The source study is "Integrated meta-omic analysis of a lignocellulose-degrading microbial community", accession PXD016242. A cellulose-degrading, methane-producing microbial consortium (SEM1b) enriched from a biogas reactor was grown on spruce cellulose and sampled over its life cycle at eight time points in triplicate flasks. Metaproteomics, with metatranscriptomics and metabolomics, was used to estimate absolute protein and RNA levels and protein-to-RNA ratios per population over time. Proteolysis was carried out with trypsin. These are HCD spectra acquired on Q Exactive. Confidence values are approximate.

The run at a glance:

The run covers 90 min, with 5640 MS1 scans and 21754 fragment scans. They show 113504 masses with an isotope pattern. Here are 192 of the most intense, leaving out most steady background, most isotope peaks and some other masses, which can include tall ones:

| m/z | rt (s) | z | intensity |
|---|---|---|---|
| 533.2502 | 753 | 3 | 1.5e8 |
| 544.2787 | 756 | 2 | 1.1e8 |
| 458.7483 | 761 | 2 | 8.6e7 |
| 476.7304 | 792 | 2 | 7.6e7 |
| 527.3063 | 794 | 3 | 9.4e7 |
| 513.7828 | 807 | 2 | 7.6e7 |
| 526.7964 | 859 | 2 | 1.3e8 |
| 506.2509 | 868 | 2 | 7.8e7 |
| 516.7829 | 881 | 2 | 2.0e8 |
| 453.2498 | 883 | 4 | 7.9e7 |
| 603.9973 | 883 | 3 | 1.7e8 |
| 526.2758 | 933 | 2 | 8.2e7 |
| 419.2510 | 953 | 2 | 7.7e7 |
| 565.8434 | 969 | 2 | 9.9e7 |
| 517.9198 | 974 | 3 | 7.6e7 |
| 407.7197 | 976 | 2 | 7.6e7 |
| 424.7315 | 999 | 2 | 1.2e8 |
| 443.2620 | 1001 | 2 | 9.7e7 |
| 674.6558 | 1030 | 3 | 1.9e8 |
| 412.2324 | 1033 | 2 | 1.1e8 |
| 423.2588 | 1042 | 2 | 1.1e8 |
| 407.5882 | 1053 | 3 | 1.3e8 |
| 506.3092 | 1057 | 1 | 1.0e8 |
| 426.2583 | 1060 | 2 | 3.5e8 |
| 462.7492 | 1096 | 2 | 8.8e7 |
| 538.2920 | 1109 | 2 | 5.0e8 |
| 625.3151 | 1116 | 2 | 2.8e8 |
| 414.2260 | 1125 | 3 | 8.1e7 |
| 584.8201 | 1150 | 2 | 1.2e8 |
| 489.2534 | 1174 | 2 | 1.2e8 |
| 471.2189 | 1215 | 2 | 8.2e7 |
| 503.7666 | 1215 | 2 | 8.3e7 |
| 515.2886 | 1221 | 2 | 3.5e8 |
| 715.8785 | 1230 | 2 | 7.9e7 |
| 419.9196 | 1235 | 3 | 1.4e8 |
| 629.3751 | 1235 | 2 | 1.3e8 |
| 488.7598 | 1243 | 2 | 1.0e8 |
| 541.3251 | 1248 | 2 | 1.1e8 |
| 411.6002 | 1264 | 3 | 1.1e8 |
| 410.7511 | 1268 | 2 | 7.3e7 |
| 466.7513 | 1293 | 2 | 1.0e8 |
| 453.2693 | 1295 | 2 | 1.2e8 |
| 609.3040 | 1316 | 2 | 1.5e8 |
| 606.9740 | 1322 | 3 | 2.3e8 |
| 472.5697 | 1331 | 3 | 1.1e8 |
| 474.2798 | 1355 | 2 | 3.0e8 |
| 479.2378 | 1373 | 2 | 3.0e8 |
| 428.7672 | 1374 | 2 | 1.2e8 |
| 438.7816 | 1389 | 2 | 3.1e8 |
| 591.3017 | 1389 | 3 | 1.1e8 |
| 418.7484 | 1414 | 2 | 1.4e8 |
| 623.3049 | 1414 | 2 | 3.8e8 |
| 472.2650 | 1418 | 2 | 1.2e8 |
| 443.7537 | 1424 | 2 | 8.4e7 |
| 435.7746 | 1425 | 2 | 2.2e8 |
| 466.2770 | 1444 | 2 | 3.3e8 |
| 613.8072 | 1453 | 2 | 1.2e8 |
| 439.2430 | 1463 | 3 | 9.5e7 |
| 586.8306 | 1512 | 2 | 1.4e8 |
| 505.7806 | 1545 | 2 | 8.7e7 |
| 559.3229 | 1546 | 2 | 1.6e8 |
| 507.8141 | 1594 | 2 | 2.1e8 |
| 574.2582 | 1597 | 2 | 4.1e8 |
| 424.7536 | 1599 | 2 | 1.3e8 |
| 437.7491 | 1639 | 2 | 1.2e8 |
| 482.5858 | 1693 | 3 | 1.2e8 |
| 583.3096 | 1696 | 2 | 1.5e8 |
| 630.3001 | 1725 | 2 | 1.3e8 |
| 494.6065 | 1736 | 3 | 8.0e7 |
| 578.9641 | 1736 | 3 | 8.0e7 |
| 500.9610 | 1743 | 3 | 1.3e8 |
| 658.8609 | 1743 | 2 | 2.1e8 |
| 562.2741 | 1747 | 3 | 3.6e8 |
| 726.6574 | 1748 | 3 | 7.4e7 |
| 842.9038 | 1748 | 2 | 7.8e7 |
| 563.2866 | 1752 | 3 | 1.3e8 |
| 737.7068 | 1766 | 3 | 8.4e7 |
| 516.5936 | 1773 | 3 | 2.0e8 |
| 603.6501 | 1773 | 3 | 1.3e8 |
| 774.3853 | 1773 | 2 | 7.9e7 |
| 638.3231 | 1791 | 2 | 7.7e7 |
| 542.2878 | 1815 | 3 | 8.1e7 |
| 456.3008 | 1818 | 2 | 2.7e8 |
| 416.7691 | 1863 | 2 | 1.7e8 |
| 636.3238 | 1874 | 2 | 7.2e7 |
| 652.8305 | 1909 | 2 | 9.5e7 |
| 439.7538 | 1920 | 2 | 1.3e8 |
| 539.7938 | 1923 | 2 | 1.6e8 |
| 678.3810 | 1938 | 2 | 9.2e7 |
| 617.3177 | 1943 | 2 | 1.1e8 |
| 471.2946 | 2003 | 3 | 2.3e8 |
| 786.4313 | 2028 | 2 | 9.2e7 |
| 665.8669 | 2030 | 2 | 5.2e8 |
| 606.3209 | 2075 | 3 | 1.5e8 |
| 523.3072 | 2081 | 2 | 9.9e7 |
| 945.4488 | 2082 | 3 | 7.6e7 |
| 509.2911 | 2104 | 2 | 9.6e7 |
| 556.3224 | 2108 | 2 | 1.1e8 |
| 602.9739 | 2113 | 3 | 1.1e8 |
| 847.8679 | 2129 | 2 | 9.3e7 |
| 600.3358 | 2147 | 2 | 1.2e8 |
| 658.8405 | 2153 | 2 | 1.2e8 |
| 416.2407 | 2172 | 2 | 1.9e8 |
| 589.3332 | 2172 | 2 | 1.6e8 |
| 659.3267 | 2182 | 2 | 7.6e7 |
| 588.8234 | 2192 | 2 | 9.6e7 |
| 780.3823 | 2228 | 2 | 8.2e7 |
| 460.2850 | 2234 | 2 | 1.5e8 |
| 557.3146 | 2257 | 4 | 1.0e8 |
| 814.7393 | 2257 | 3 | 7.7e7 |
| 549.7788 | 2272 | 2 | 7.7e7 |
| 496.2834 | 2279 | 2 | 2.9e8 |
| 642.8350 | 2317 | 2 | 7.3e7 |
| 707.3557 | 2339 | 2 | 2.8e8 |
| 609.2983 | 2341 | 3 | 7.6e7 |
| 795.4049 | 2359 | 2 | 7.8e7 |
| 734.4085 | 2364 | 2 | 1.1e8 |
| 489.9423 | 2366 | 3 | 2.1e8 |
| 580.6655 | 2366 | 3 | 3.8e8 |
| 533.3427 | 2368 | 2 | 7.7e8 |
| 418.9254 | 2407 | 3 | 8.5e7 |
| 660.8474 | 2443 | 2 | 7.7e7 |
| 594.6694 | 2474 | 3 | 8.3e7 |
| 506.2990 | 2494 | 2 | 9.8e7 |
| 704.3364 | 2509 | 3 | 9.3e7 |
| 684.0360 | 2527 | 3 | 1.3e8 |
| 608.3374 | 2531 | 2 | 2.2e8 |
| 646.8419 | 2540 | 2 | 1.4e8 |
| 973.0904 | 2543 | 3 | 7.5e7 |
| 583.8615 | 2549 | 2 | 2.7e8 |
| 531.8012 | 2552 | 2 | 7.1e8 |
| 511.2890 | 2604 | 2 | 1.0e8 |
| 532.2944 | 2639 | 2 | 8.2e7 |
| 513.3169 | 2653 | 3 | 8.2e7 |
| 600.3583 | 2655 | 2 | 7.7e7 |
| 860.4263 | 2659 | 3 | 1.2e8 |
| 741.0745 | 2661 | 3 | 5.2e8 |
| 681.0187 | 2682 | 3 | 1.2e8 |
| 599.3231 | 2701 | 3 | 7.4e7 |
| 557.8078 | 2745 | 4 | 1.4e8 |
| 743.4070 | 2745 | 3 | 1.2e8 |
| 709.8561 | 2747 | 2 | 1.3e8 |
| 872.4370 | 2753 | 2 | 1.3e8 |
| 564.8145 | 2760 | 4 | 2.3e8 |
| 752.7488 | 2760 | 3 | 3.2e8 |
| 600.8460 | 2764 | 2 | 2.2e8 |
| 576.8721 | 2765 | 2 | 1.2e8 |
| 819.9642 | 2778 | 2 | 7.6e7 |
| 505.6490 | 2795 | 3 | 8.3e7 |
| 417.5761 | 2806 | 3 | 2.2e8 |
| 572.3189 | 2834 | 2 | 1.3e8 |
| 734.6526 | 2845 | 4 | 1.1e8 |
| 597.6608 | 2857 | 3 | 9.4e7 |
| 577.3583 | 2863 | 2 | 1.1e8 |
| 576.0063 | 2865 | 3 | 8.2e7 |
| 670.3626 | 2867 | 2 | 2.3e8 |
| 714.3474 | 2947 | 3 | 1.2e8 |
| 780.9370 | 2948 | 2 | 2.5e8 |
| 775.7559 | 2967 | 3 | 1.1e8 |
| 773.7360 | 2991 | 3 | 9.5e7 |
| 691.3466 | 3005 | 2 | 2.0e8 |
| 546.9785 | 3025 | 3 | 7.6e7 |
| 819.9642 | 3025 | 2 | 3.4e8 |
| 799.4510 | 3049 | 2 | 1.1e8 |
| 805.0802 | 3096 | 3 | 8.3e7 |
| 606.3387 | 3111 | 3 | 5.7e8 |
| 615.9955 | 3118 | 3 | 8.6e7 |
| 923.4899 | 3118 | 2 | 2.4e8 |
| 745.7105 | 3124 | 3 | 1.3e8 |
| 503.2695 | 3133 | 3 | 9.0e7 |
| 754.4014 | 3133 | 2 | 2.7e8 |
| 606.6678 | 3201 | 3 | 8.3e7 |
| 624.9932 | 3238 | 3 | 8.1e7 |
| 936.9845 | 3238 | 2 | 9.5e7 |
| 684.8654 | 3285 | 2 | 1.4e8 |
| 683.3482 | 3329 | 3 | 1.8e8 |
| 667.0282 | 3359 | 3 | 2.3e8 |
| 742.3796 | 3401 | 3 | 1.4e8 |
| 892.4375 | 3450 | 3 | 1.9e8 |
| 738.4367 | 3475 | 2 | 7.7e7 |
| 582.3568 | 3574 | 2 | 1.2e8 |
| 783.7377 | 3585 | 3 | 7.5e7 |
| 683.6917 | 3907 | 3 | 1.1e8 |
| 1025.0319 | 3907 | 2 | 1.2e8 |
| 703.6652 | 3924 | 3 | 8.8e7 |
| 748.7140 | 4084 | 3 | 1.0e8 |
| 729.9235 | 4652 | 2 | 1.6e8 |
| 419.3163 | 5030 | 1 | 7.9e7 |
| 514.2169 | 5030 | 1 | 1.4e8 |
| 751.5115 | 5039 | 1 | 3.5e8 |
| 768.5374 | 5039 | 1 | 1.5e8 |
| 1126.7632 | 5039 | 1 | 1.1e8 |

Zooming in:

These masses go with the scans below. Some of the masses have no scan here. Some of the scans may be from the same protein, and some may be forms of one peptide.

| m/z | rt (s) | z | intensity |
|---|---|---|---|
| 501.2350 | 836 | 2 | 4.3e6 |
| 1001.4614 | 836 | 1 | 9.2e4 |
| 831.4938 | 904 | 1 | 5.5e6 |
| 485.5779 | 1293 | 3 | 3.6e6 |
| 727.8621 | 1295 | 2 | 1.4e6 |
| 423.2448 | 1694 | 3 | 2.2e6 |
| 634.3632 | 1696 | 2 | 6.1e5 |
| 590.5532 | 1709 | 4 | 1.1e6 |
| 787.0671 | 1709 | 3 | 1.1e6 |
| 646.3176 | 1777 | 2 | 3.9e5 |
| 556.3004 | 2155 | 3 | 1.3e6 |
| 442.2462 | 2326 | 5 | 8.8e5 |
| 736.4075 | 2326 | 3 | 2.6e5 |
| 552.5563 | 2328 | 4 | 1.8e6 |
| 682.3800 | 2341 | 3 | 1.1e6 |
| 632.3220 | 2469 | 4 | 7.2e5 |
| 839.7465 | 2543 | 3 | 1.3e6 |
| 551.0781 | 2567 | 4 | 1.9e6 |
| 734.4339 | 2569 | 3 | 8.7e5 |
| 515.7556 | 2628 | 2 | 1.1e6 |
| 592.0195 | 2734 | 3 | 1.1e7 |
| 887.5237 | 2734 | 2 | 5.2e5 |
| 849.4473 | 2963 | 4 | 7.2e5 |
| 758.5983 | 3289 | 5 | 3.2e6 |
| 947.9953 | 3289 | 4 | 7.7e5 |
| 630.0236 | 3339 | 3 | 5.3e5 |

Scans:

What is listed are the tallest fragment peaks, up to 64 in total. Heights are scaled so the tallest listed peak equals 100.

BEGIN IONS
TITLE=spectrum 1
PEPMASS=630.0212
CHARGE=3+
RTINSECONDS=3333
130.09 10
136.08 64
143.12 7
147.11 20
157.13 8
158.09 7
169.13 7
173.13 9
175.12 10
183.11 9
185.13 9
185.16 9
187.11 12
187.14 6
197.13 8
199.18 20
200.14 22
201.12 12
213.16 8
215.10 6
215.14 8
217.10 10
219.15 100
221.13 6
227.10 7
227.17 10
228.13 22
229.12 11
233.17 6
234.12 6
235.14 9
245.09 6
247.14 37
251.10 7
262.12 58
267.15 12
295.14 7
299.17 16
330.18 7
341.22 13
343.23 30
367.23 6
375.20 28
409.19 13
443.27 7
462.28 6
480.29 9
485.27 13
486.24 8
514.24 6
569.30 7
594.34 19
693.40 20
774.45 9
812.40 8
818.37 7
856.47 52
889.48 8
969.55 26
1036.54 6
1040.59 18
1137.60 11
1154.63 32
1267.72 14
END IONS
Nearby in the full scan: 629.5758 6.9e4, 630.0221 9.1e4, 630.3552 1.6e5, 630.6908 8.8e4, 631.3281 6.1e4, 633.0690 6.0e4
Top candidate: VFFNLLNALYVNHPVK [very high]
Source protein: M16 family peptidase (Cst_c21890, L7VUB3, Thermoclostridium stercorarium)
What each peak is: 147.11 [y(1)]; 343.23 [y(3)]; 480.29 [y(4)]; 594.34 [y(5)]; 693.40 [y(6)]; 856.47 [y(7)]; 969.55 [y(8)]; 1040.59 [y(9)]; 1154.63 [y(10)]; 1267.72 [y(11)]; 247.14 [b(2)]; 130.09 [y(1)-NH3]; 462.28 [y(4)-H2O]; 1137.60 [y(10)-NH3]; 219.15 [a(2)]; 157.13 [int(AL-CO)]; 169.13 [int(PV-CO)]; 185.13 [int(AL)]; 197.13 [int(PV)]; 199.18 [int(LL-CO)]; 200.14 [int(NL-CO)]; 227.17 [int(LL)]; 228.13 [int(NL)]; 234.12 [int(FN-CO)]; 262.12 [int(FN)]; 267.15 [int(FF-CO)]; 295.14 [int(FF)]; 299.17 [int(LNA)]; 341.22 [int(NLL)]; 375.20 [int(FNL)]; 409.19 [int(FFN)]; 514.24 [int(YVNH)]; 136.08 [imm. Y]

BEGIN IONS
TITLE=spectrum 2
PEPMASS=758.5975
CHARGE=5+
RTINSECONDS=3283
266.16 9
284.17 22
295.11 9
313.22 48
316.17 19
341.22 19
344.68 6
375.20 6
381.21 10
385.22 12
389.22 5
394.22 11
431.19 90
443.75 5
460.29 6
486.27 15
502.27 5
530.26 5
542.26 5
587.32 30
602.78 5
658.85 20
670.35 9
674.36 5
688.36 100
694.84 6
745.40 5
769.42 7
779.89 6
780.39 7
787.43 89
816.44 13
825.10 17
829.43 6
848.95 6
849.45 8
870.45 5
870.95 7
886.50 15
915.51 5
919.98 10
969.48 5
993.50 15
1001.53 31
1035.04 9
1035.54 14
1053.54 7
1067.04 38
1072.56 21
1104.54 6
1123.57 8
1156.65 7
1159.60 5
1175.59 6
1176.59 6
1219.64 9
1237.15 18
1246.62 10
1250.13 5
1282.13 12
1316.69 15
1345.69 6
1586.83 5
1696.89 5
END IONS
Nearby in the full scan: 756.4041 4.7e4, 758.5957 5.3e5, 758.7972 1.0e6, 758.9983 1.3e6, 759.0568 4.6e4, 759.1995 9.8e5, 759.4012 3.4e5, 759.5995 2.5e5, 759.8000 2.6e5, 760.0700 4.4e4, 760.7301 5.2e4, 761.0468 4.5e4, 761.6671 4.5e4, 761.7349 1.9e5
Top candidate: VGAIFM[Oxidation]VDM[Oxidation]AHIAGLVAAGVHPSPVPFADVVTTTTHK [high]
Source protein: Serine hydroxymethyltransferase (glyA, B5Y8G6, Coprothermobacter proteolyticus)
What each peak is: 284.17 [y(2)]; 385.22 [y(3)]; 486.27 [y(4)]; 587.32 [y(5)]; 688.36 [y(6)]; 344.68 [y(6)++]; 787.43 [y(7)]; 394.22 [y(7)++]; 886.50 [y(8)]; 443.75 [y(8)++]; 1001.53 [y(9)]; 1072.56 [y(10)]; 1219.64 [y(11)]; 1316.69 [y(12)]; 658.85 [y(12)++]; 1696.89 [y(16)]; 848.95 [y(16)++]; 341.22 [b(4)]; 602.78 [b(11)++]; 694.84 [b(13)++]; 779.89 [b(15)++]; 829.43 [b(16)++]; 1237.15 [b(25)++]; 825.10 [b(25)+++]; 266.16 [y(2)-H2O]; 670.35 [y(6)-H2O]; 769.42 [y(7)-H2O]; 313.22 [a(4)]; 295.11 [int(FM[Oxidation])]; 316.17 [int(PFA)]; 381.21 [int(PSPV)]; 389.22 [int(GAIF)]; 431.19 [int(PFAD)]; 530.26 [int(PFADV)]; 780.39 [b(15)++ M+1]; 849.45 [y(16)++ M+1]

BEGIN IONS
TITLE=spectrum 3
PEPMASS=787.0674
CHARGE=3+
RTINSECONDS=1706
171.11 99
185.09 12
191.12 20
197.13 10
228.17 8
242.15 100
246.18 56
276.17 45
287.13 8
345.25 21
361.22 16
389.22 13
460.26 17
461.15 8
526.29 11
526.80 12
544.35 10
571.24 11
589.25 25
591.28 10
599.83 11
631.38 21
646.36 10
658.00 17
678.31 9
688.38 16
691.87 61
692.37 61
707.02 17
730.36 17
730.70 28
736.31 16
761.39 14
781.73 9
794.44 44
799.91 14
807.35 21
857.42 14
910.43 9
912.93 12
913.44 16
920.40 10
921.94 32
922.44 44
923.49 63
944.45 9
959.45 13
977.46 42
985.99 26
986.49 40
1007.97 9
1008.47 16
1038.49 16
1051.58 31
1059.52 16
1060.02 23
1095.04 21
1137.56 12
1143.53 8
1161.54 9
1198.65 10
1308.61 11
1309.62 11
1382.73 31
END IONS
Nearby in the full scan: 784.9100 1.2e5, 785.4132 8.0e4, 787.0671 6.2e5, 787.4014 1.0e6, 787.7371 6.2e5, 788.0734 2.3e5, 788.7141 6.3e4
Top candidate: AVAFKEDSEPSFKEYSAQVVK [very high]
Source protein: Serine hydroxymethyltransferase (glyA, B5Y8G6, Coprothermobacter proteolyticus)
What each peak is: 246.18 [y(2)]; 345.25 [y(3)]; 544.35 [y(5)]; 631.38 [y(6)]; 794.44 [y(7)]; 923.49 [y(8)]; 1051.58 [y(9)]; 526.29 [y(9)++]; 1198.65 [y(10)]; 599.83 [y(10)++]; 1382.73 [y(12)]; 691.87 [y(12)++]; 799.91 [y(14)++]; 857.42 [y(15)++]; 921.94 [y(16)++]; 985.99 [y(17)++]; 1059.52 [y(18)++]; 1095.04 [y(19)++]; 730.36 [y(19)+++]; 171.11 [b(2)]; 242.15 [b(3)]; 389.22 [b(4)]; 646.36 [b(6)]; 761.39 [b(7)]; 977.46 [b(9)]; 1161.54 [b(11)]; 1308.61 [b(12)]; 1007.97 [b(18)++]; 228.17 [y(2)-H2O]; 912.93 [y(16)-H2O++]; 913.44 [y(16)-NH3++]; 959.45 [b(9)-H2O]; 1143.53 [b(11)-H2O]; 361.22 [a(4)]; 185.09 [int(PS)]; 276.17 [int(FK)]; 287.13 [int(SAQ)]; 460.26 [int(PSFK)]; 461.15 [int(EDSE)]; 526.80 [y(9)++ M+1]; 692.37 [y(12)++ M+1]; 730.70 [y(19)+++ M+1]; 922.44 [y(16)++ M+1]; 986.49 [y(17)++ M+1]; 1008.47 [b(18)++ M+1]; 1060.02 [y(18)++ M+1]; 1309.62 [b(12) M+1]

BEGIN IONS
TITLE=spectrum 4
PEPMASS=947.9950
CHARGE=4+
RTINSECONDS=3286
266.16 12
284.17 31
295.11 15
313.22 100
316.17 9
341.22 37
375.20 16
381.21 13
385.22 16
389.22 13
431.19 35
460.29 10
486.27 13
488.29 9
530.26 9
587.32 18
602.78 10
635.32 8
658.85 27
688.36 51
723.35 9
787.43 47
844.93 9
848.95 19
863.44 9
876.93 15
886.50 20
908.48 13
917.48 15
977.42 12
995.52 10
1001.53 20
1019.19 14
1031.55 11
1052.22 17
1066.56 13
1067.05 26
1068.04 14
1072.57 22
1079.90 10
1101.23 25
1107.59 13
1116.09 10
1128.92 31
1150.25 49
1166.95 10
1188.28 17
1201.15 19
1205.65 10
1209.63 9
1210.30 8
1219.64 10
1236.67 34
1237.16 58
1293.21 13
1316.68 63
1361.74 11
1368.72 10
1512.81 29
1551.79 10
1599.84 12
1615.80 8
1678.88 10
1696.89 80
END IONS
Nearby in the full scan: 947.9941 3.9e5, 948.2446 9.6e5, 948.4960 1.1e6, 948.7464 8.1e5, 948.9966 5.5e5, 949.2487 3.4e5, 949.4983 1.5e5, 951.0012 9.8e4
Same neutral mass as scan 2, in a different charge state and at about the same time. Shared peaks include that scan's y(8), y(9), y(10), y(11), y(12), y(12)++, y(16) and y(16)++.
Top candidate: VGAIFM[Oxidation]VDM[Oxidation]AHIAGLVAAGVHPSPVPFADVVTTTTHK [very high]
Source protein: Serine hydroxymethyltransferase (glyA, B5Y8G6, Coprothermobacter proteolyticus)
What each peak is: 284.17 [y(2)]; 385.22 [y(3)]; 486.27 [y(4)]; 587.32 [y(5)]; 688.36 [y(6)]; 787.43 [y(7)]; 886.50 [y(8)]; 1001.53 [y(9)]; 1072.57 [y(10)]; 1219.64 [y(11)]; 1316.68 [y(12)]; 658.85 [y(12)++]; 1512.81 [y(14)]; 1599.84 [y(15)]; 1696.89 [y(16)]; 848.95 [y(16)++]; 917.48 [y(17)++]; 995.52 [y(19)++]; 1066.56 [y(21)++]; 1116.09 [y(22)++]; 1201.15 [y(24)++]; 1236.67 [y(25)++]; 1293.21 [y(26)++]; 1361.74 [y(27)++]; 1019.19 [y(30)+++]; 1052.22 [y(31)+++]; 1101.23 [y(32)+++]; 1150.25 [y(33)+++]; 341.22 [b(4)]; 488.29 [b(5)]; 635.32 [b(6)]; 602.78 [b(11)++]; 723.35 [b(14)++]; 266.16 [y(2)-H2O]; 1678.88 [y(16)-H2O]; 908.48 [y(17)-H2O++]; 1107.59 [y(22)-NH3++]; 313.22 [a(4)]; 460.29 [a(5)]; 295.11 [int(FM[Oxidation])]; 316.17 [int(PFA)]; 381.21 [int(PSPV)]; 389.22 [int(GAIF)]; 431.19 [int(PFAD)]; 530.26 [int(PFADV)]; 1237.16 [y(25)++ M+1]

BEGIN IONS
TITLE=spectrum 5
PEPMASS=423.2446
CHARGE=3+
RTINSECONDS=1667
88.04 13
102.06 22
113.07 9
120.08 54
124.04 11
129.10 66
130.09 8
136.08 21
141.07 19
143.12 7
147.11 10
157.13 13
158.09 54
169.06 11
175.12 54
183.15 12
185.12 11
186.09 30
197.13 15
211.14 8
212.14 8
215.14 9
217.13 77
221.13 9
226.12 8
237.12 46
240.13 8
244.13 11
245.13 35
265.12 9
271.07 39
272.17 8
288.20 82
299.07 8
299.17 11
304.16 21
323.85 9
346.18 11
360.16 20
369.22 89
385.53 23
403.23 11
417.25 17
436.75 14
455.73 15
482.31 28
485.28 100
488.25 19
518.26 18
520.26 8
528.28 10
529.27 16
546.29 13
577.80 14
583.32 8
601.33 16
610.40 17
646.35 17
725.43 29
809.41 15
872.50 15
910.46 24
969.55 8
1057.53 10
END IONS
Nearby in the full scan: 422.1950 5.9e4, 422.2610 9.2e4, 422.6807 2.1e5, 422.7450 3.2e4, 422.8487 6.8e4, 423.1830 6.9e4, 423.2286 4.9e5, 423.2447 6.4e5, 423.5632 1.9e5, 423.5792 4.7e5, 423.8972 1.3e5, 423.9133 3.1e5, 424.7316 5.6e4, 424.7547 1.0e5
Top candidate: NAIPFDKLPPR [very high]
Source protein: Serine hydroxymethyltransferase (glyA, B5Y8G6, Coprothermobacter proteolyticus)
What each peak is: 175.12 [y(1)]; 272.17 [y(2)]; 369.22 [y(3)]; 185.12 [y(3)++]; 482.31 [y(4)]; 610.40 [y(5)]; 725.43 [y(6)]; 872.50 [y(7)]; 436.75 [y(7)++]; 969.55 [y(8)]; 485.28 [y(8)++]; 323.85 [y(8)+++]; 186.09 [b(2)]; 299.17 [b(3)]; 169.06 [b(2)-NH3]; 158.09 [a(2)]; 360.16 [int(PFD)]; 488.25 [int(PFDK)]; 601.33 [int(PFDKL)]; 88.04 [imm. D]; 120.08 [imm. F]
Further peaks fit a co-eluting peptide: LPFTYKDDLR (3+), giving 211.14 [b(2)]; 288.20 [y(2)]; 403.23 [y(3)]; 518.26 [y(4)]; 646.35 [y(5)]; 809.41 [y(6)]; 910.46 [y(7)]; 1057.53 [y(8)]

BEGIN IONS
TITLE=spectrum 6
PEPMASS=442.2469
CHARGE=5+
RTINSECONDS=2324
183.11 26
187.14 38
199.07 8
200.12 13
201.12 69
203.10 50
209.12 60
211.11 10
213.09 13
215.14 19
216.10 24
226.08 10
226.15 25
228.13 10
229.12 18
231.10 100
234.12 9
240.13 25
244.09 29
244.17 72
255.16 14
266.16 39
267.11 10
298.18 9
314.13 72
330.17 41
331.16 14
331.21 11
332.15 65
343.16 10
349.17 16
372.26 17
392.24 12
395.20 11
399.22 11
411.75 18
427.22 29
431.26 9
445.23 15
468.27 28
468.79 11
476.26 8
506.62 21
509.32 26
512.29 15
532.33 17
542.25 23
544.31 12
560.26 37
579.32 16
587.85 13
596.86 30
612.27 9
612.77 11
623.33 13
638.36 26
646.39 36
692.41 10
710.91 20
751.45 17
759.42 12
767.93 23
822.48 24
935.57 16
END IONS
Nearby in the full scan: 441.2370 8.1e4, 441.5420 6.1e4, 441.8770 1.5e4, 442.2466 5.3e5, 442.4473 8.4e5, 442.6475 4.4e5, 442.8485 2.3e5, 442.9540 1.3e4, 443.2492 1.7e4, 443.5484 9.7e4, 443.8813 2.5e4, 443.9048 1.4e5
Top candidate: TETIDLNEVEKLALEHKPK [very high]
Source protein: Serine hydroxymethyltransferase (glyA, B5Y8G6, Coprothermobacter proteolyticus)
What each peak is: 244.17 [y(2)]; 372.26 [y(3)]; 509.32 [y(4)]; 255.16 [y(4)++]; 638.36 [y(5)]; 751.45 [y(6)]; 822.48 [y(7)]; 411.75 [y(7)++]; 935.57 [y(8)]; 532.33 [y(9)++]; 596.86 [y(10)++]; 646.39 [y(11)++]; 431.26 [y(11)+++]; 710.91 [y(12)++]; 767.93 [y(13)++]; 512.29 [y(13)+++]; 231.10 [b(2)]; 332.15 [b(3)]; 445.23 [b(4)]; 560.26 [b(5)]; 226.15 [y(2)-H2O]; 587.85 [y(10)-H2O++]; 759.42 [y(13)-NH3++]; 213.09 [b(2)-H2O]; 314.13 [b(3)-H2O]; 427.22 [b(4)-H2O]; 542.25 [b(5)-H2O]; 203.10 [a(2)]; 187.14 [int(TI-CO)]; 201.12 [int(ID-CO)]; 215.14 [int(TI)]; 216.10 [int(NE-CO)]; 226.08 [int(NE-H2O)]; 228.13 [int(LN)]; 229.12 [int(ID)]; 244.09 [int(NE)]; 266.16 [int(HK)]; 267.11 [int(EH)]; 330.17 [int(TID)]; 343.16 [int(DLN)]; 395.20 [int(EHK)]

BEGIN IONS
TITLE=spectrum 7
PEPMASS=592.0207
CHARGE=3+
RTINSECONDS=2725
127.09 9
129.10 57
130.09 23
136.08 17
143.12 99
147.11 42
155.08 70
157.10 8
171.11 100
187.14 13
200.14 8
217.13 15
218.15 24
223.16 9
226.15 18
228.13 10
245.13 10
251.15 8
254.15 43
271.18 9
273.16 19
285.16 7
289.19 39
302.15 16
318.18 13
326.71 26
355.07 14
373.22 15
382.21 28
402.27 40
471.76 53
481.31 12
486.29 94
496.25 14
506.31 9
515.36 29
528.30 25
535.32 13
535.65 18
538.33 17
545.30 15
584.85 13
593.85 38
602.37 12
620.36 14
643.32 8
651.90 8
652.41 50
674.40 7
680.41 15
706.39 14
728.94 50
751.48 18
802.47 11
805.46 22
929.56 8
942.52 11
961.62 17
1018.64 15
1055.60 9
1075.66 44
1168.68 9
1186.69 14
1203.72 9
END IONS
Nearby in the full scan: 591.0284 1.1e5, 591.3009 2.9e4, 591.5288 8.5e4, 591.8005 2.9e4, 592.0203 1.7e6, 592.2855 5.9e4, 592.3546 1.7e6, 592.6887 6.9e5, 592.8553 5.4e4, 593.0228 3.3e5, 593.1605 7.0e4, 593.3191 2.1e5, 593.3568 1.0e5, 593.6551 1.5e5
Top candidate: AVFPGVQGGPLVHIIAAK [very high]
Source protein: Serine hydroxymethyltransferase (glyA, B5Y8G6, Coprothermobacter proteolyticus)
What each peak is: 147.11 [y(1)]; 218.15 [y(2)]; 289.19 [y(3)]; 402.27 [y(4)]; 515.36 [y(5)]; 652.41 [y(6)]; 326.71 [y(6)++]; 751.48 [y(7)]; 961.62 [y(9)]; 481.31 [y(9)++]; 1018.64 [y(10)]; 1075.66 [y(11)]; 538.33 [y(11)++]; 1203.72 [y(12)]; 602.37 [y(12)++]; 651.90 [y(13)++]; 680.41 [y(14)++]; 728.94 [y(15)++]; 486.29 [y(15)+++]; 802.47 [y(16)++]; 535.32 [y(16)+++]; 171.11 [b(2)]; 318.18 [b(3)]; 129.10 [y(1)-H2O]; 130.09 [y(1)-NH3]; 200.14 [y(2)-H2O]; 271.18 [y(3)-H2O]; 1186.69 [y(12)-NH3]; 593.85 [y(12)-NH3++]; 805.46 [b(17)-H2O++]; 143.12 [a(2)]; 127.09 [int(PG-CO)]; 155.08 [int(PG)]; 157.10 [int(GV)]; 217.13 [int(FP-CO)]; 223.16 [int(HI-CO)]; 228.13 [int(VQ)]; 245.13 [int(FP)]; 251.15 [int(HI)]; 254.15 [int(PGV)]; 285.16 [int(GVQ)]; 302.15 [int(FPG)]; 382.21 [int(PGVQ)]; 496.25 [int(PGVQGG)]; 535.65 [y(16)+++ M+1]

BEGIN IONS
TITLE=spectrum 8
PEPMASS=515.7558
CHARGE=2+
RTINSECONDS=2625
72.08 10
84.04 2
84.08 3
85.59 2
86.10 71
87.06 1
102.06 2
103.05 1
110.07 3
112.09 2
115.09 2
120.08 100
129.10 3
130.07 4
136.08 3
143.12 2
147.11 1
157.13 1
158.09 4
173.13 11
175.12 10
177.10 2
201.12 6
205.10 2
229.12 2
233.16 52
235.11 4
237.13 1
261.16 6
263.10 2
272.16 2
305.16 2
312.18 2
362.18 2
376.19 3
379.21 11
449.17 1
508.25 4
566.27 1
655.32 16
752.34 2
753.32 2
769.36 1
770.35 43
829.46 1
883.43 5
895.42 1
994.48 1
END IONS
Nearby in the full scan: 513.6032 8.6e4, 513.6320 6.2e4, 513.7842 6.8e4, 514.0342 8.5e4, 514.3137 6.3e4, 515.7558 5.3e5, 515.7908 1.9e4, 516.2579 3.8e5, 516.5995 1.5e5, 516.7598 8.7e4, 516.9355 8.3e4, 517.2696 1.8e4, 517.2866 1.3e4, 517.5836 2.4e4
Top candidate: FIDFQ[Deamidated]GFR [very high]
Source protein: Serine hydroxymethyltransferase (glyA, B5Y8G6, Coprothermobacter proteolyticus)
What each peak is: 175.12 [y(1)]; 379.21 [y(3)]; 508.25 [y(4)]; 655.32 [y(5)]; 770.35 [y(6)]; 883.43 [y(7)]; 261.16 [b(2)]; 376.19 [b(3)]; 158.09 [y(1)-NH3]; 305.16 [y(2)-NH3]; 362.18 [y(3)-NH3]; 752.34 [y(6)-H2O]; 753.32 [y(6)-NH3]; 233.16 [a(2)]; 177.10 [int(GF-CO)]; 201.12 [int(ID-CO)]; 205.10 [int(GF)]; 229.12 [int(ID)]; 235.11 [int(DF-CO)]; 263.10 [int(DF)]; 449.17 [int(DFQ[Deamidated]G)]; 86.10 [imm. L/I]; 112.09 [imm. R-NH3]; 120.08 [imm. F]

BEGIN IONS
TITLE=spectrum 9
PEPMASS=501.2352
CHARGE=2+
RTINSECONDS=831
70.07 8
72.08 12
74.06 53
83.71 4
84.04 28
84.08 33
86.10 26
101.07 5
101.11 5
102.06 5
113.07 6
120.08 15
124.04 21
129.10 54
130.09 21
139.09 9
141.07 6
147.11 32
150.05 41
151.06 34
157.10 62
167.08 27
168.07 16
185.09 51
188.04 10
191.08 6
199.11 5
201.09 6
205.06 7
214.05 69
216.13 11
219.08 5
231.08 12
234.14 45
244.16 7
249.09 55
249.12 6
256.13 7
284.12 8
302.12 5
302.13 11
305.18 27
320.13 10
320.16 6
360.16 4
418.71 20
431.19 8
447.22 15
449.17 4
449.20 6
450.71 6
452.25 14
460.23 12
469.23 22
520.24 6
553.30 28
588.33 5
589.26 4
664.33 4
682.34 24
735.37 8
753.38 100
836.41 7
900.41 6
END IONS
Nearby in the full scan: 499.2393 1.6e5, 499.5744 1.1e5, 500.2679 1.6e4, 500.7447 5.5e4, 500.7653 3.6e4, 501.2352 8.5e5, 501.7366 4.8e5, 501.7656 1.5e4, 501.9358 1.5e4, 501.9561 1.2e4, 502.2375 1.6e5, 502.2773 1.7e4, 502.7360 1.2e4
Top candidate: TM[Oxidation]AETFASK [very high]
Source protein: Serine hydroxymethyltransferase (glyA, B5Y8G6, Coprothermobacter proteolyticus)
What each peak is: 147.11 [y(1)]; 234.14 [y(2)]; 305.18 [y(3)]; 452.25 [y(4)]; 553.30 [y(5)]; 682.34 [y(6)]; 753.38 [y(7)]; 900.41 [y(8)]; 450.71 [y(8)++]; 249.09 [b(2)]; 320.13 [b(3)]; 449.17 [b(4)]; 129.10 [y(1)-H2O]; 130.09 [y(1)-NH3]; 216.13 [y(2)-H2O]; 664.33 [y(6)-H2O]; 735.37 [y(7)-H2O]; 836.41 [y(8)-CH4SO]; 418.71 [y(8)-CH4SO++]; 185.09 [b(2)-CH4SO]; 231.08 [b(2)-H2O]; 256.13 [b(3)-CH4SO]; 302.12 [b(3)-H2O]; 74.06 [a(1)]; 469.23 [prec-CH4SO++]; 191.08 [int(M[Oxidation]A-CO)]; 201.09 [int(AE)]; 219.08 [int(M[Oxidation]A)]; 249.12 [int(TF)]; 284.12 [int(AET-H2O)]; 302.13 [int(AET)]; 320.16 [int(TFA)]; 449.20 [int(AETF)]; 84.04 [imm. E-H2O]; 84.08 [imm. K-NH3]; 101.11 [imm. K]; 102.06 [imm. E]; 120.08 [imm. F]

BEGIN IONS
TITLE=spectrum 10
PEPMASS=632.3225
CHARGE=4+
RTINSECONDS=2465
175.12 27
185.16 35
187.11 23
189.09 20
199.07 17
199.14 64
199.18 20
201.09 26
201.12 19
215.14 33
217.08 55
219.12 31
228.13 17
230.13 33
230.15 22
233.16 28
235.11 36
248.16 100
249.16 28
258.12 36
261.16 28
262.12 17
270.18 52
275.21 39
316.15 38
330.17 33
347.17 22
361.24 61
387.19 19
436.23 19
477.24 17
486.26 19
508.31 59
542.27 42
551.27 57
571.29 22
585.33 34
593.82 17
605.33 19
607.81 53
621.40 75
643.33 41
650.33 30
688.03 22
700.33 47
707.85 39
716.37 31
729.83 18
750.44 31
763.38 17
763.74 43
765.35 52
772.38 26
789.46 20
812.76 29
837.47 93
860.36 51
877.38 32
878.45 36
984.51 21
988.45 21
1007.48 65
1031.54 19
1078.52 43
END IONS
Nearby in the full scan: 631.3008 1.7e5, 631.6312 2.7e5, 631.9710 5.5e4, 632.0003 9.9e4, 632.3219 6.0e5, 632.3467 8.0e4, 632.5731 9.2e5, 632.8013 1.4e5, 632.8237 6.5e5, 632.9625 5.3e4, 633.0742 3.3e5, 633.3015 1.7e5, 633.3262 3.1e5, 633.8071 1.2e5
Top candidate: GLRDEEC[Carbamidomethyl]KLLAEQM[Oxidation]SELFITK [very high]
Source protein: Serine hydroxymethyltransferase (glyA, B5Y8G6, Coprothermobacter proteolyticus)
What each peak is: 248.16 [y(2)]; 361.24 [y(3)]; 508.31 [y(4)]; 621.40 [y(5)]; 750.44 [y(6)]; 837.47 [y(7)]; 984.51 [y(8)]; 571.29 [b(5)]; 700.33 [b(6)]; 860.36 [b(7)]; 988.45 [b(8)]; 551.27 [b(9)++]; 607.81 [b(10)++]; 643.33 [b(11)++]; 707.85 [b(12)++]; 230.15 [y(2)-H2O]; 542.27 [b(9)-H2O++]; 763.38 [b(13)-NH3++]; 330.17 [int(SEL)]; 477.24 [int(SELF)]

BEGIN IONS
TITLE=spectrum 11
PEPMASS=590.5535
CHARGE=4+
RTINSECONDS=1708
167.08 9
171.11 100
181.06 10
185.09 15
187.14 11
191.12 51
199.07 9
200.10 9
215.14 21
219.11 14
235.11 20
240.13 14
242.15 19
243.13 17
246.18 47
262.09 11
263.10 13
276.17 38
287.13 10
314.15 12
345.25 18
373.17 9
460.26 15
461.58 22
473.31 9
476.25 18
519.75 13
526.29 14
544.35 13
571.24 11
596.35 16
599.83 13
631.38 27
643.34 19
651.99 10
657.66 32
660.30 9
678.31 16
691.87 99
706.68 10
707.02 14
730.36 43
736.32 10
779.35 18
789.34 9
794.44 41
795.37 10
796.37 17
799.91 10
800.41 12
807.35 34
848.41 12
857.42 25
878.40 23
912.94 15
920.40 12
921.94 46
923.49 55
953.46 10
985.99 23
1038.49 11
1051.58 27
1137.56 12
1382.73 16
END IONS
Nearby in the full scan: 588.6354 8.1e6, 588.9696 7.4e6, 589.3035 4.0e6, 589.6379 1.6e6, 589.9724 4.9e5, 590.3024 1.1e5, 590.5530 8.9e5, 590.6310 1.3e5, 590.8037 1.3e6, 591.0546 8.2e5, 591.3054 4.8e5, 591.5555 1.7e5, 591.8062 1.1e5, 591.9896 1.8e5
Same neutral mass as scan 3, at another charge and at about the same time. The peaks in common include scan 3's y(10)++, y(12), y(12)++, y(14)++, y(15)++, y(16)++, y(17)++ and y(19)+++.
Top candidate: AVAFKEDSEPSFKEYSAQVVK [very high]
Source protein: Serine hydroxymethyltransferase (glyA, B5Y8G6, Coprothermobacter proteolyticus)
What each peak is: 246.18 [y(2)]; 345.25 [y(3)]; 473.31 [y(4)]; 544.35 [y(5)]; 631.38 [y(6)]; 794.44 [y(7)]; 923.49 [y(8)]; 1051.58 [y(9)]; 526.29 [y(9)++]; 599.83 [y(10)++]; 643.34 [y(11)++]; 1382.73 [y(12)]; 691.87 [y(12)++]; 461.58 [y(12)+++]; 799.91 [y(14)++]; 857.42 [y(15)++]; 921.94 [y(16)++]; 985.99 [y(17)++]; 657.66 [y(17)+++]; 706.68 [y(18)+++]; 730.36 [y(19)+++]; 171.11 [b(2)]; 242.15 [b(3)]; 848.41 [b(8)]; 912.94 [y(16)-H2O++]; 167.08 [int(PS-H2O)]; 185.09 [int(PS)]; 191.12 [int(AF-CO)]; 200.10 [int(AQ)]; 219.11 [int(AF)]; 235.11 [int(SF)]; 276.17 [int(FK)]; 287.13 [int(SAQ)]; 373.17 [int(KED)]; 460.26 [int(PSFK)]; 476.25 [int(AFKE)]; 707.02 [y(18)+++ M+1]; 800.41 [y(14)++ M+1]

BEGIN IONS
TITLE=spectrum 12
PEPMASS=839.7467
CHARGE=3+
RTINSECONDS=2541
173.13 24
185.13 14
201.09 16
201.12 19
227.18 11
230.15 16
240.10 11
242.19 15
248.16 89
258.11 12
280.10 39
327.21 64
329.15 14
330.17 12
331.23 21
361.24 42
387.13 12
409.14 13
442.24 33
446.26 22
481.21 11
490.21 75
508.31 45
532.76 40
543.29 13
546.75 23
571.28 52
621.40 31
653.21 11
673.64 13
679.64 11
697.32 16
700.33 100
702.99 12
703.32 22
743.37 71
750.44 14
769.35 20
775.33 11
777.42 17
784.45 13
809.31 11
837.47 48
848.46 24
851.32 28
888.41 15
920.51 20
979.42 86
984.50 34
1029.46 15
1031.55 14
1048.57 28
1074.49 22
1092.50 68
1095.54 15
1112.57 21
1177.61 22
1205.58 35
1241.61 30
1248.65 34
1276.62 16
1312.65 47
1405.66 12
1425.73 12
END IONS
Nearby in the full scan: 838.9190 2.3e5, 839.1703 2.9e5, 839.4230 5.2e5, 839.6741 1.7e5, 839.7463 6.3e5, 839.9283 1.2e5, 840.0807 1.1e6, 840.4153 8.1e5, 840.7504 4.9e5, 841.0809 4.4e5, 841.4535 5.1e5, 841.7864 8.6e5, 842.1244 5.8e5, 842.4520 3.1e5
Compared with scan 10, the neutral mass is about 9.04 Da lighter. The peaks in common include scan 10's b(6), y(2), y(3), y(4), y(5), y(6), y(7) and y(8). Moved by the same mass, divided by the ion's charge: scan 10's b(7) to 851.32, b(8) to 979.42, b(9)++ to 546.75.
Top candidate: GLRDEEC[Trioxidation]KLLAEQM[Oxidation]SELFITK [high]
Source protein: Serine hydroxymethyltransferase (glyA, B5Y8G6, Coprothermobacter proteolyticus)
What each peak is: 248.16 [y(2)]; 361.24 [y(3)]; 508.31 [y(4)]; 621.40 [y(5)]; 750.44 [y(6)]; 837.47 [y(7)]; 984.50 [y(8)]; 1112.57 [y(9)]; 1241.61 [y(10)]; 1312.65 [y(11)]; 1425.73 [y(12)]; 327.21 [b(3)]; 442.24 [b(4)]; 571.28 [b(5)]; 700.33 [b(6)]; 851.32 [b(7)]; 979.42 [b(8)]; 490.21 [b(8)++]; 1092.50 [b(9)]; 546.75 [b(9)++]; 1205.58 [b(10)]; 1276.62 [b(11)]; 1405.66 [b(12)]; 230.15 [y(2)-H2O]; 920.51 [y(8)-CH4SO]; 1048.57 [y(9)-CH4SO]; 1095.54 [y(9)-NH3]; 1177.61 [y(10)-CH4SO]; 1248.65 [y(11)-CH4SO]; 481.21 [b(8)-H2O++]; 1074.49 [b(9)-H2O]; 543.29 [a(5)]; 185.13 [int(LA)]; 201.09 [int(AE)]; 227.18 [int(LL)]; 240.10 [int(EQ-H2O)]; 242.19 [int(KL)]; 258.11 [int(EQ)]; 280.10 [int(C[Trioxidation]K)]; 329.15 [int(AEQ)]; 330.17 [int(SEL)]; 409.14 [int(EC[Trioxidation]K)]

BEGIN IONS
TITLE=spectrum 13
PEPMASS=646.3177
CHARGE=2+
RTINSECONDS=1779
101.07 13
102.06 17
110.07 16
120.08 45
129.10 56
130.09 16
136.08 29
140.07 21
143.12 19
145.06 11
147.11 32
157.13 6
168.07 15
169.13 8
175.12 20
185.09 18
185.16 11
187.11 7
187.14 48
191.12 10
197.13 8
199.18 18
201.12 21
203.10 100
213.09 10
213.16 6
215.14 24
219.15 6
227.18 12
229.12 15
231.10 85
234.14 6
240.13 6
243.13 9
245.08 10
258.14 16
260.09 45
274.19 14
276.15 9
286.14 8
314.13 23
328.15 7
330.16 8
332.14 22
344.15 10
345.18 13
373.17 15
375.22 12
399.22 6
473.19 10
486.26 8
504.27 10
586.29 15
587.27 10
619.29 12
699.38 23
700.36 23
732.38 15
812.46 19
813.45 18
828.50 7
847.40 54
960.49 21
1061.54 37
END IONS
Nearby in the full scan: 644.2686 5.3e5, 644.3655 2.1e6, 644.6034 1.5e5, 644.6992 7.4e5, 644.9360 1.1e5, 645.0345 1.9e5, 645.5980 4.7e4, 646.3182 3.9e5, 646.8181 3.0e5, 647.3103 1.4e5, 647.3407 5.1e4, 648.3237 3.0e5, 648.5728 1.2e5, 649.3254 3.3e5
Top candidate: TETIDLN[Deamidated]EVEK [very high]
Source protein: Serine hydroxymethyltransferase (glyA, B5Y8G6, Coprothermobacter proteolyticus)
What each peak is: 147.11 [y(1)]; 276.15 [y(2)]; 375.22 [y(3)]; 504.27 [y(4)]; 619.29 [y(5)]; 732.38 [y(6)]; 847.40 [y(7)]; 960.49 [y(8)]; 1061.54 [y(9)]; 231.10 [b(2)]; 332.14 [b(3)]; 129.10 [y(1)-H2O]; 130.09 [y(1)-NH3]; 258.14 [y(2)-H2O]; 486.26 [y(4)-H2O]; 587.27 [y(10)-NH3++]; 213.09 [b(2)-H2O]; 314.13 [b(3)-H2O]; 203.10 [a(2)]; 330.16 [int(TID)]; 344.15 [int(DLN[Deamidated])]; 473.19 [int(DLN[Deamidated]E)]; 102.06 [imm. E]

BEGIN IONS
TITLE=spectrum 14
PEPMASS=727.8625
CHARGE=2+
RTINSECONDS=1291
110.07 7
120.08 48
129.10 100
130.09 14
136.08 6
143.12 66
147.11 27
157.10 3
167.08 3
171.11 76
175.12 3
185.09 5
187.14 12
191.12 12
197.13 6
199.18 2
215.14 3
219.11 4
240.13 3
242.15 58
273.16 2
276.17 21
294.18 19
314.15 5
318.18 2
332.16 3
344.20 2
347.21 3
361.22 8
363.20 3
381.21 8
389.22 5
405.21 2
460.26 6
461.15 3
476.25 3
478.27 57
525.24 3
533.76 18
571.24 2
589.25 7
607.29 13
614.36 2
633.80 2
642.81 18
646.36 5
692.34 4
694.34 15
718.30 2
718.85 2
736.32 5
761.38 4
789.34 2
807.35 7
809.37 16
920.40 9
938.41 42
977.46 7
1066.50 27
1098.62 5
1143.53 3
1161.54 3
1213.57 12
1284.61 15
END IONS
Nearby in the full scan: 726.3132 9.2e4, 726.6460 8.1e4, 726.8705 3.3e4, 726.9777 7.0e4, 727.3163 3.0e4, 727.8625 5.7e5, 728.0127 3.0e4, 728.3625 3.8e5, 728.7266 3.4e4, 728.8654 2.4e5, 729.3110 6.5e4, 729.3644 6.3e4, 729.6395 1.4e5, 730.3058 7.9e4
Relative to scan 3, the neutral mass is about 904.47 Da lighter. Recurring here: scan 3's b(2), b(3), b(4), b(6), b(7), b(9) and b(11). Moved by the same mass, divided by the ion's charge: that scan's y(9) to 147.11 (y(1) here), y(10) to 294.18 (y(2) here), y(12) to 478.27 (y(4) here), y(17)++ to 533.76 (y(9)++ here), y(18)++ to 607.29 (y(10)++ here).
Top candidate: AVAFKEDSEPSFK [very high]
Source protein: Serine hydroxymethyltransferase (glyA, B5Y8G6, Coprothermobacter proteolyticus)
What each peak is: 147.11 [y(1)]; 294.18 [y(2)]; 381.21 [y(3)]; 478.27 [y(4)]; 694.34 [y(6)]; 809.37 [y(7)]; 938.41 [y(8)]; 1066.50 [y(9)]; 533.76 [y(9)++]; 1213.57 [y(10)]; 607.29 [y(10)++]; 1284.61 [y(11)]; 642.81 [y(11)++]; 692.34 [y(12)++]; 171.11 [b(2)]; 242.15 [b(3)]; 389.22 [b(4)]; 646.36 [b(6)]; 761.38 [b(7)]; 977.46 [b(9)]; 1161.54 [b(11)]; 129.10 [y(1)-H2O]; 130.09 [y(1)-NH3]; 276.17 [y(2)-H2O]; 363.20 [y(3)-H2O]; 460.26 [y(4)-H2O]; 920.40 [y(8)-H2O]; 525.24 [y(9)-NH3++]; 633.80 [y(11)-H2O++]; 1143.53 [b(11)-H2O]; 143.12 [a(2)]; 361.22 [a(4)]; 718.85 [prec-H2O++]; 157.10 [int(PS-CO)]; 167.08 [int(PS-H2O)]; 185.09 [int(PS)]; 191.12 [int(AF-CO)]; 219.11 [int(AF)]; 314.15 [int(PSF-H2O)]; 318.18 [int(VAF)]; 332.16 [int(PSF)]; 347.21 [int(AFK)]; 405.21 [int(FKE)]; 461.15 [int(EDSE)]; 476.25 [int(AFKE)]; 120.08 [imm. F]

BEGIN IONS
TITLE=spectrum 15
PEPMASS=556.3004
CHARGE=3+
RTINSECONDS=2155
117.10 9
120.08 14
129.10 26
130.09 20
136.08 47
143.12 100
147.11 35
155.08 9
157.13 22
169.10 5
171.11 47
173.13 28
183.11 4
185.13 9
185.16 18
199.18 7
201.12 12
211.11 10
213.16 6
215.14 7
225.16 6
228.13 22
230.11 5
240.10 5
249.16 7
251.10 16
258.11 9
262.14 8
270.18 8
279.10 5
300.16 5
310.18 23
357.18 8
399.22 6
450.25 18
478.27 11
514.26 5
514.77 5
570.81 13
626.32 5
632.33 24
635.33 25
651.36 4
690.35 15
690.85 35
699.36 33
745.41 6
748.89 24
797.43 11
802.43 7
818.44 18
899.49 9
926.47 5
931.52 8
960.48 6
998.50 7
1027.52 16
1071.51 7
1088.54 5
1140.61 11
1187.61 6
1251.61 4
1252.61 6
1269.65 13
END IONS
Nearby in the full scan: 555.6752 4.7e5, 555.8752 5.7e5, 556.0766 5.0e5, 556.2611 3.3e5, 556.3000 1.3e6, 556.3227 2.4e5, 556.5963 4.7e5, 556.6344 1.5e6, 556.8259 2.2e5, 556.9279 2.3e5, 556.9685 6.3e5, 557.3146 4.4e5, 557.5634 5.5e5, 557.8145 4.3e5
Top candidate: GLVQELTERYPAYK [very high]
Source protein: Serine hydroxymethyltransferase (glyA, B5Y8G6, Coprothermobacter proteolyticus)
What each peak is: 147.11 [y(1)]; 310.18 [y(2)]; 478.27 [y(4)]; 797.43 [y(6)]; 399.22 [y(6)++]; 926.47 [y(7)]; 1027.52 [y(8)]; 514.26 [y(8)++]; 1140.61 [y(9)]; 570.81 [y(9)++]; 1269.65 [y(10)]; 635.33 [y(10)++]; 699.36 [y(11)++]; 748.89 [y(12)++]; 171.11 [b(2)]; 270.18 [b(3)]; 129.10 [y(1)-H2O]; 130.09 [y(1)-NH3]; 626.32 [y(10)-H2O++]; 690.35 [y(11)-H2O++]; 690.85 [y(11)-NH3++]; 143.12 [a(2)]; 169.10 [int(PA)]; 185.16 [int(LV-CO)]; 213.16 [int(LV)]; 215.14 [int(LT)]; 228.13 [int(VQ)]; 230.11 [int(QE-CO)]; 240.10 [int(QE-H2O)]; 258.11 [int(QE)]; 357.18 [int(VQE)]; 136.08 [imm. Y]; 514.77 [y(8)++ M+1]

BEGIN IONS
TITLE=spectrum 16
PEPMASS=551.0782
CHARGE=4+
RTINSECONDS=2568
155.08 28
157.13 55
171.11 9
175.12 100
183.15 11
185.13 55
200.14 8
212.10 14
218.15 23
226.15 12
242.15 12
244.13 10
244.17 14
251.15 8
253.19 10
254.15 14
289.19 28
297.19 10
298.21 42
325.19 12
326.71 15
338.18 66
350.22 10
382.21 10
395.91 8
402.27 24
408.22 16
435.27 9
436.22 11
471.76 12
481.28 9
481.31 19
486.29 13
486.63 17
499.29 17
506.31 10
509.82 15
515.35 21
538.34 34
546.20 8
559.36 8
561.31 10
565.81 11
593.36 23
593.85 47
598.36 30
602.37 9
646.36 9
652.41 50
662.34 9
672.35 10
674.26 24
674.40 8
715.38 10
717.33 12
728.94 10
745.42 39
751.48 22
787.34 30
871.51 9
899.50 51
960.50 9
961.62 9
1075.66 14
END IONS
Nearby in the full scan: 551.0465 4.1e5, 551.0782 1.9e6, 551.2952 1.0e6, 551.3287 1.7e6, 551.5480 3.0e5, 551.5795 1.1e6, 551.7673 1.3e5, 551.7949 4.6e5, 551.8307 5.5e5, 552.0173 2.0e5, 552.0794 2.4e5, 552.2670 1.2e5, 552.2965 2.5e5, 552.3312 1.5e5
Compared with scan 7, the neutral mass is about 427.24 Da heavier. Shared peaks include that scan's y(7), y(9), y(9)++, y(11), y(11)++, y(12)++, y(15)++ and y(15)+++. Shifted by that mass: that scan's b(2) to 598.36 (b(6) here), b(3) to 745.42 (b(7) here).
Top candidate: AIDKAVFPGVQGGPLVHIIAAK [very high]
Source protein: Serine hydroxymethyltransferase (glyA, B5Y8G6, Coprothermobacter proteolyticus)
What each peak is: 218.15 [y(2)]; 289.19 [y(3)]; 402.27 [y(4)]; 515.35 [y(5)]; 652.41 [y(6)]; 326.71 [y(6)++]; 751.48 [y(7)]; 961.62 [y(9)]; 481.31 [y(9)++]; 509.82 [y(10)++]; 1075.66 [y(11)]; 538.34 [y(11)++]; 602.37 [y(12)++]; 728.94 [y(15)++]; 486.29 [y(15)+++]; 185.13 [b(2)]; 499.29 [b(5)]; 598.36 [b(6)]; 745.42 [b(7)]; 899.50 [b(9)]; 200.14 [y(2)-H2O]; 593.85 [y(12)-NH3++]; 481.28 [b(5)-H2O]; 157.13 [a(2)]; 871.51 [a(9)]; 155.08 [int(PG)]; 171.11 [int(AV)]; 212.10 [int(GGP)]; 244.13 [int(DK)]; 251.15 [int(HI)]; 254.15 [int(PGV)]; 298.21 [int(IIA)]; 325.19 [int(GGPL)]; 350.22 [int(LVH)]; 382.21 [int(PGVQ)]; 435.27 [int(HIIA)]; 486.63 [y(15)+++ M+1]

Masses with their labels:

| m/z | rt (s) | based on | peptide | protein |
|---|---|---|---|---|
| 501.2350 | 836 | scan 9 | TM[Oxidation]AETFASK | glyA |
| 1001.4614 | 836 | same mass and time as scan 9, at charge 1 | TM[Oxidation]AETFASK | glyA |
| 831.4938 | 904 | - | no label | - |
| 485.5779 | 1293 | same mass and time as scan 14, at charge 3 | AVAFKEDSEPSFK | glyA |
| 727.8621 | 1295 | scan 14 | AVAFKEDSEPSFK | glyA |
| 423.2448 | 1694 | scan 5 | NAIPFDKLPPR | glyA |
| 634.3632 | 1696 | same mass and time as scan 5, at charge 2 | NAIPFDKLPPR | glyA |
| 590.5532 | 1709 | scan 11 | AVAFKEDSEPSFKEYSAQVVK | glyA |
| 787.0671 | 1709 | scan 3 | AVAFKEDSEPSFKEYSAQVVK | glyA |
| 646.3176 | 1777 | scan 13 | TETIDLN[Deamidated]EVEK | glyA |
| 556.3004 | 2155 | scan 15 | GLVQELTERYPAYK | glyA |
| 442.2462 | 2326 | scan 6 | TETIDLNEVEKLALEHKPK | glyA |
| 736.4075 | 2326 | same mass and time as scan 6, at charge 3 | TETIDLNEVEKLALEHKPK | glyA |
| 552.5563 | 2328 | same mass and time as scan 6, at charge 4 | TETIDLNEVEKLALEHKPK | glyA |
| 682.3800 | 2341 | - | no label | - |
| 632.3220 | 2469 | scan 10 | GLRDEEC[Carbamidomethyl]KLLAEQM[Oxidation]SELFITK | glyA |
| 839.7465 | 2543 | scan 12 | GLRDEEC[Trioxidation]KLLAEQM[Oxidation]SELFITK | glyA |
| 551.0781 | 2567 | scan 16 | AIDKAVFPGVQGGPLVHIIAAK | glyA |
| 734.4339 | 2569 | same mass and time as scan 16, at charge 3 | AIDKAVFPGVQGGPLVHIIAAK | glyA |
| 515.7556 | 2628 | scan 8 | FIDFQ[Deamidated]GFR | glyA |
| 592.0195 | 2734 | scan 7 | AVFPGVQGGPLVHIIAAK | glyA |
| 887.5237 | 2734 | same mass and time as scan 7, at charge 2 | AVFPGVQGGPLVHIIAAK | glyA |
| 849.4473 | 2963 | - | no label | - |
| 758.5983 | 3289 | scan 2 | VGAIFM[Oxidation]VDM[Oxidation]AHIAGLVAAGVHPSPVPFADVVTTTTHK | glyA |
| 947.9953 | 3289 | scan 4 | VGAIFM[Oxidation]VDM[Oxidation]AHIAGLVAAGVHPSPVPFADVVTTTTHK | glyA |
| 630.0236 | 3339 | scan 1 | VFFNLLNALYVNHPVK | M16 family peptidase (L7VUB3) |

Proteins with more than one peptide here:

- Scans 2, 3, 4, 5, 6, 7, 8, 9, 10, 11, 12, 13, 14, 15 and 16: 12 peptides of Serine hydroxymethyltransferase (glyA, B5Y8G6, Coprothermobacter proteolyticus). These scans cover residues 149-167, 179-186, 192-228, 247-289, 293-301, 343-353, 369-389 and 399-412 of its 415 residues.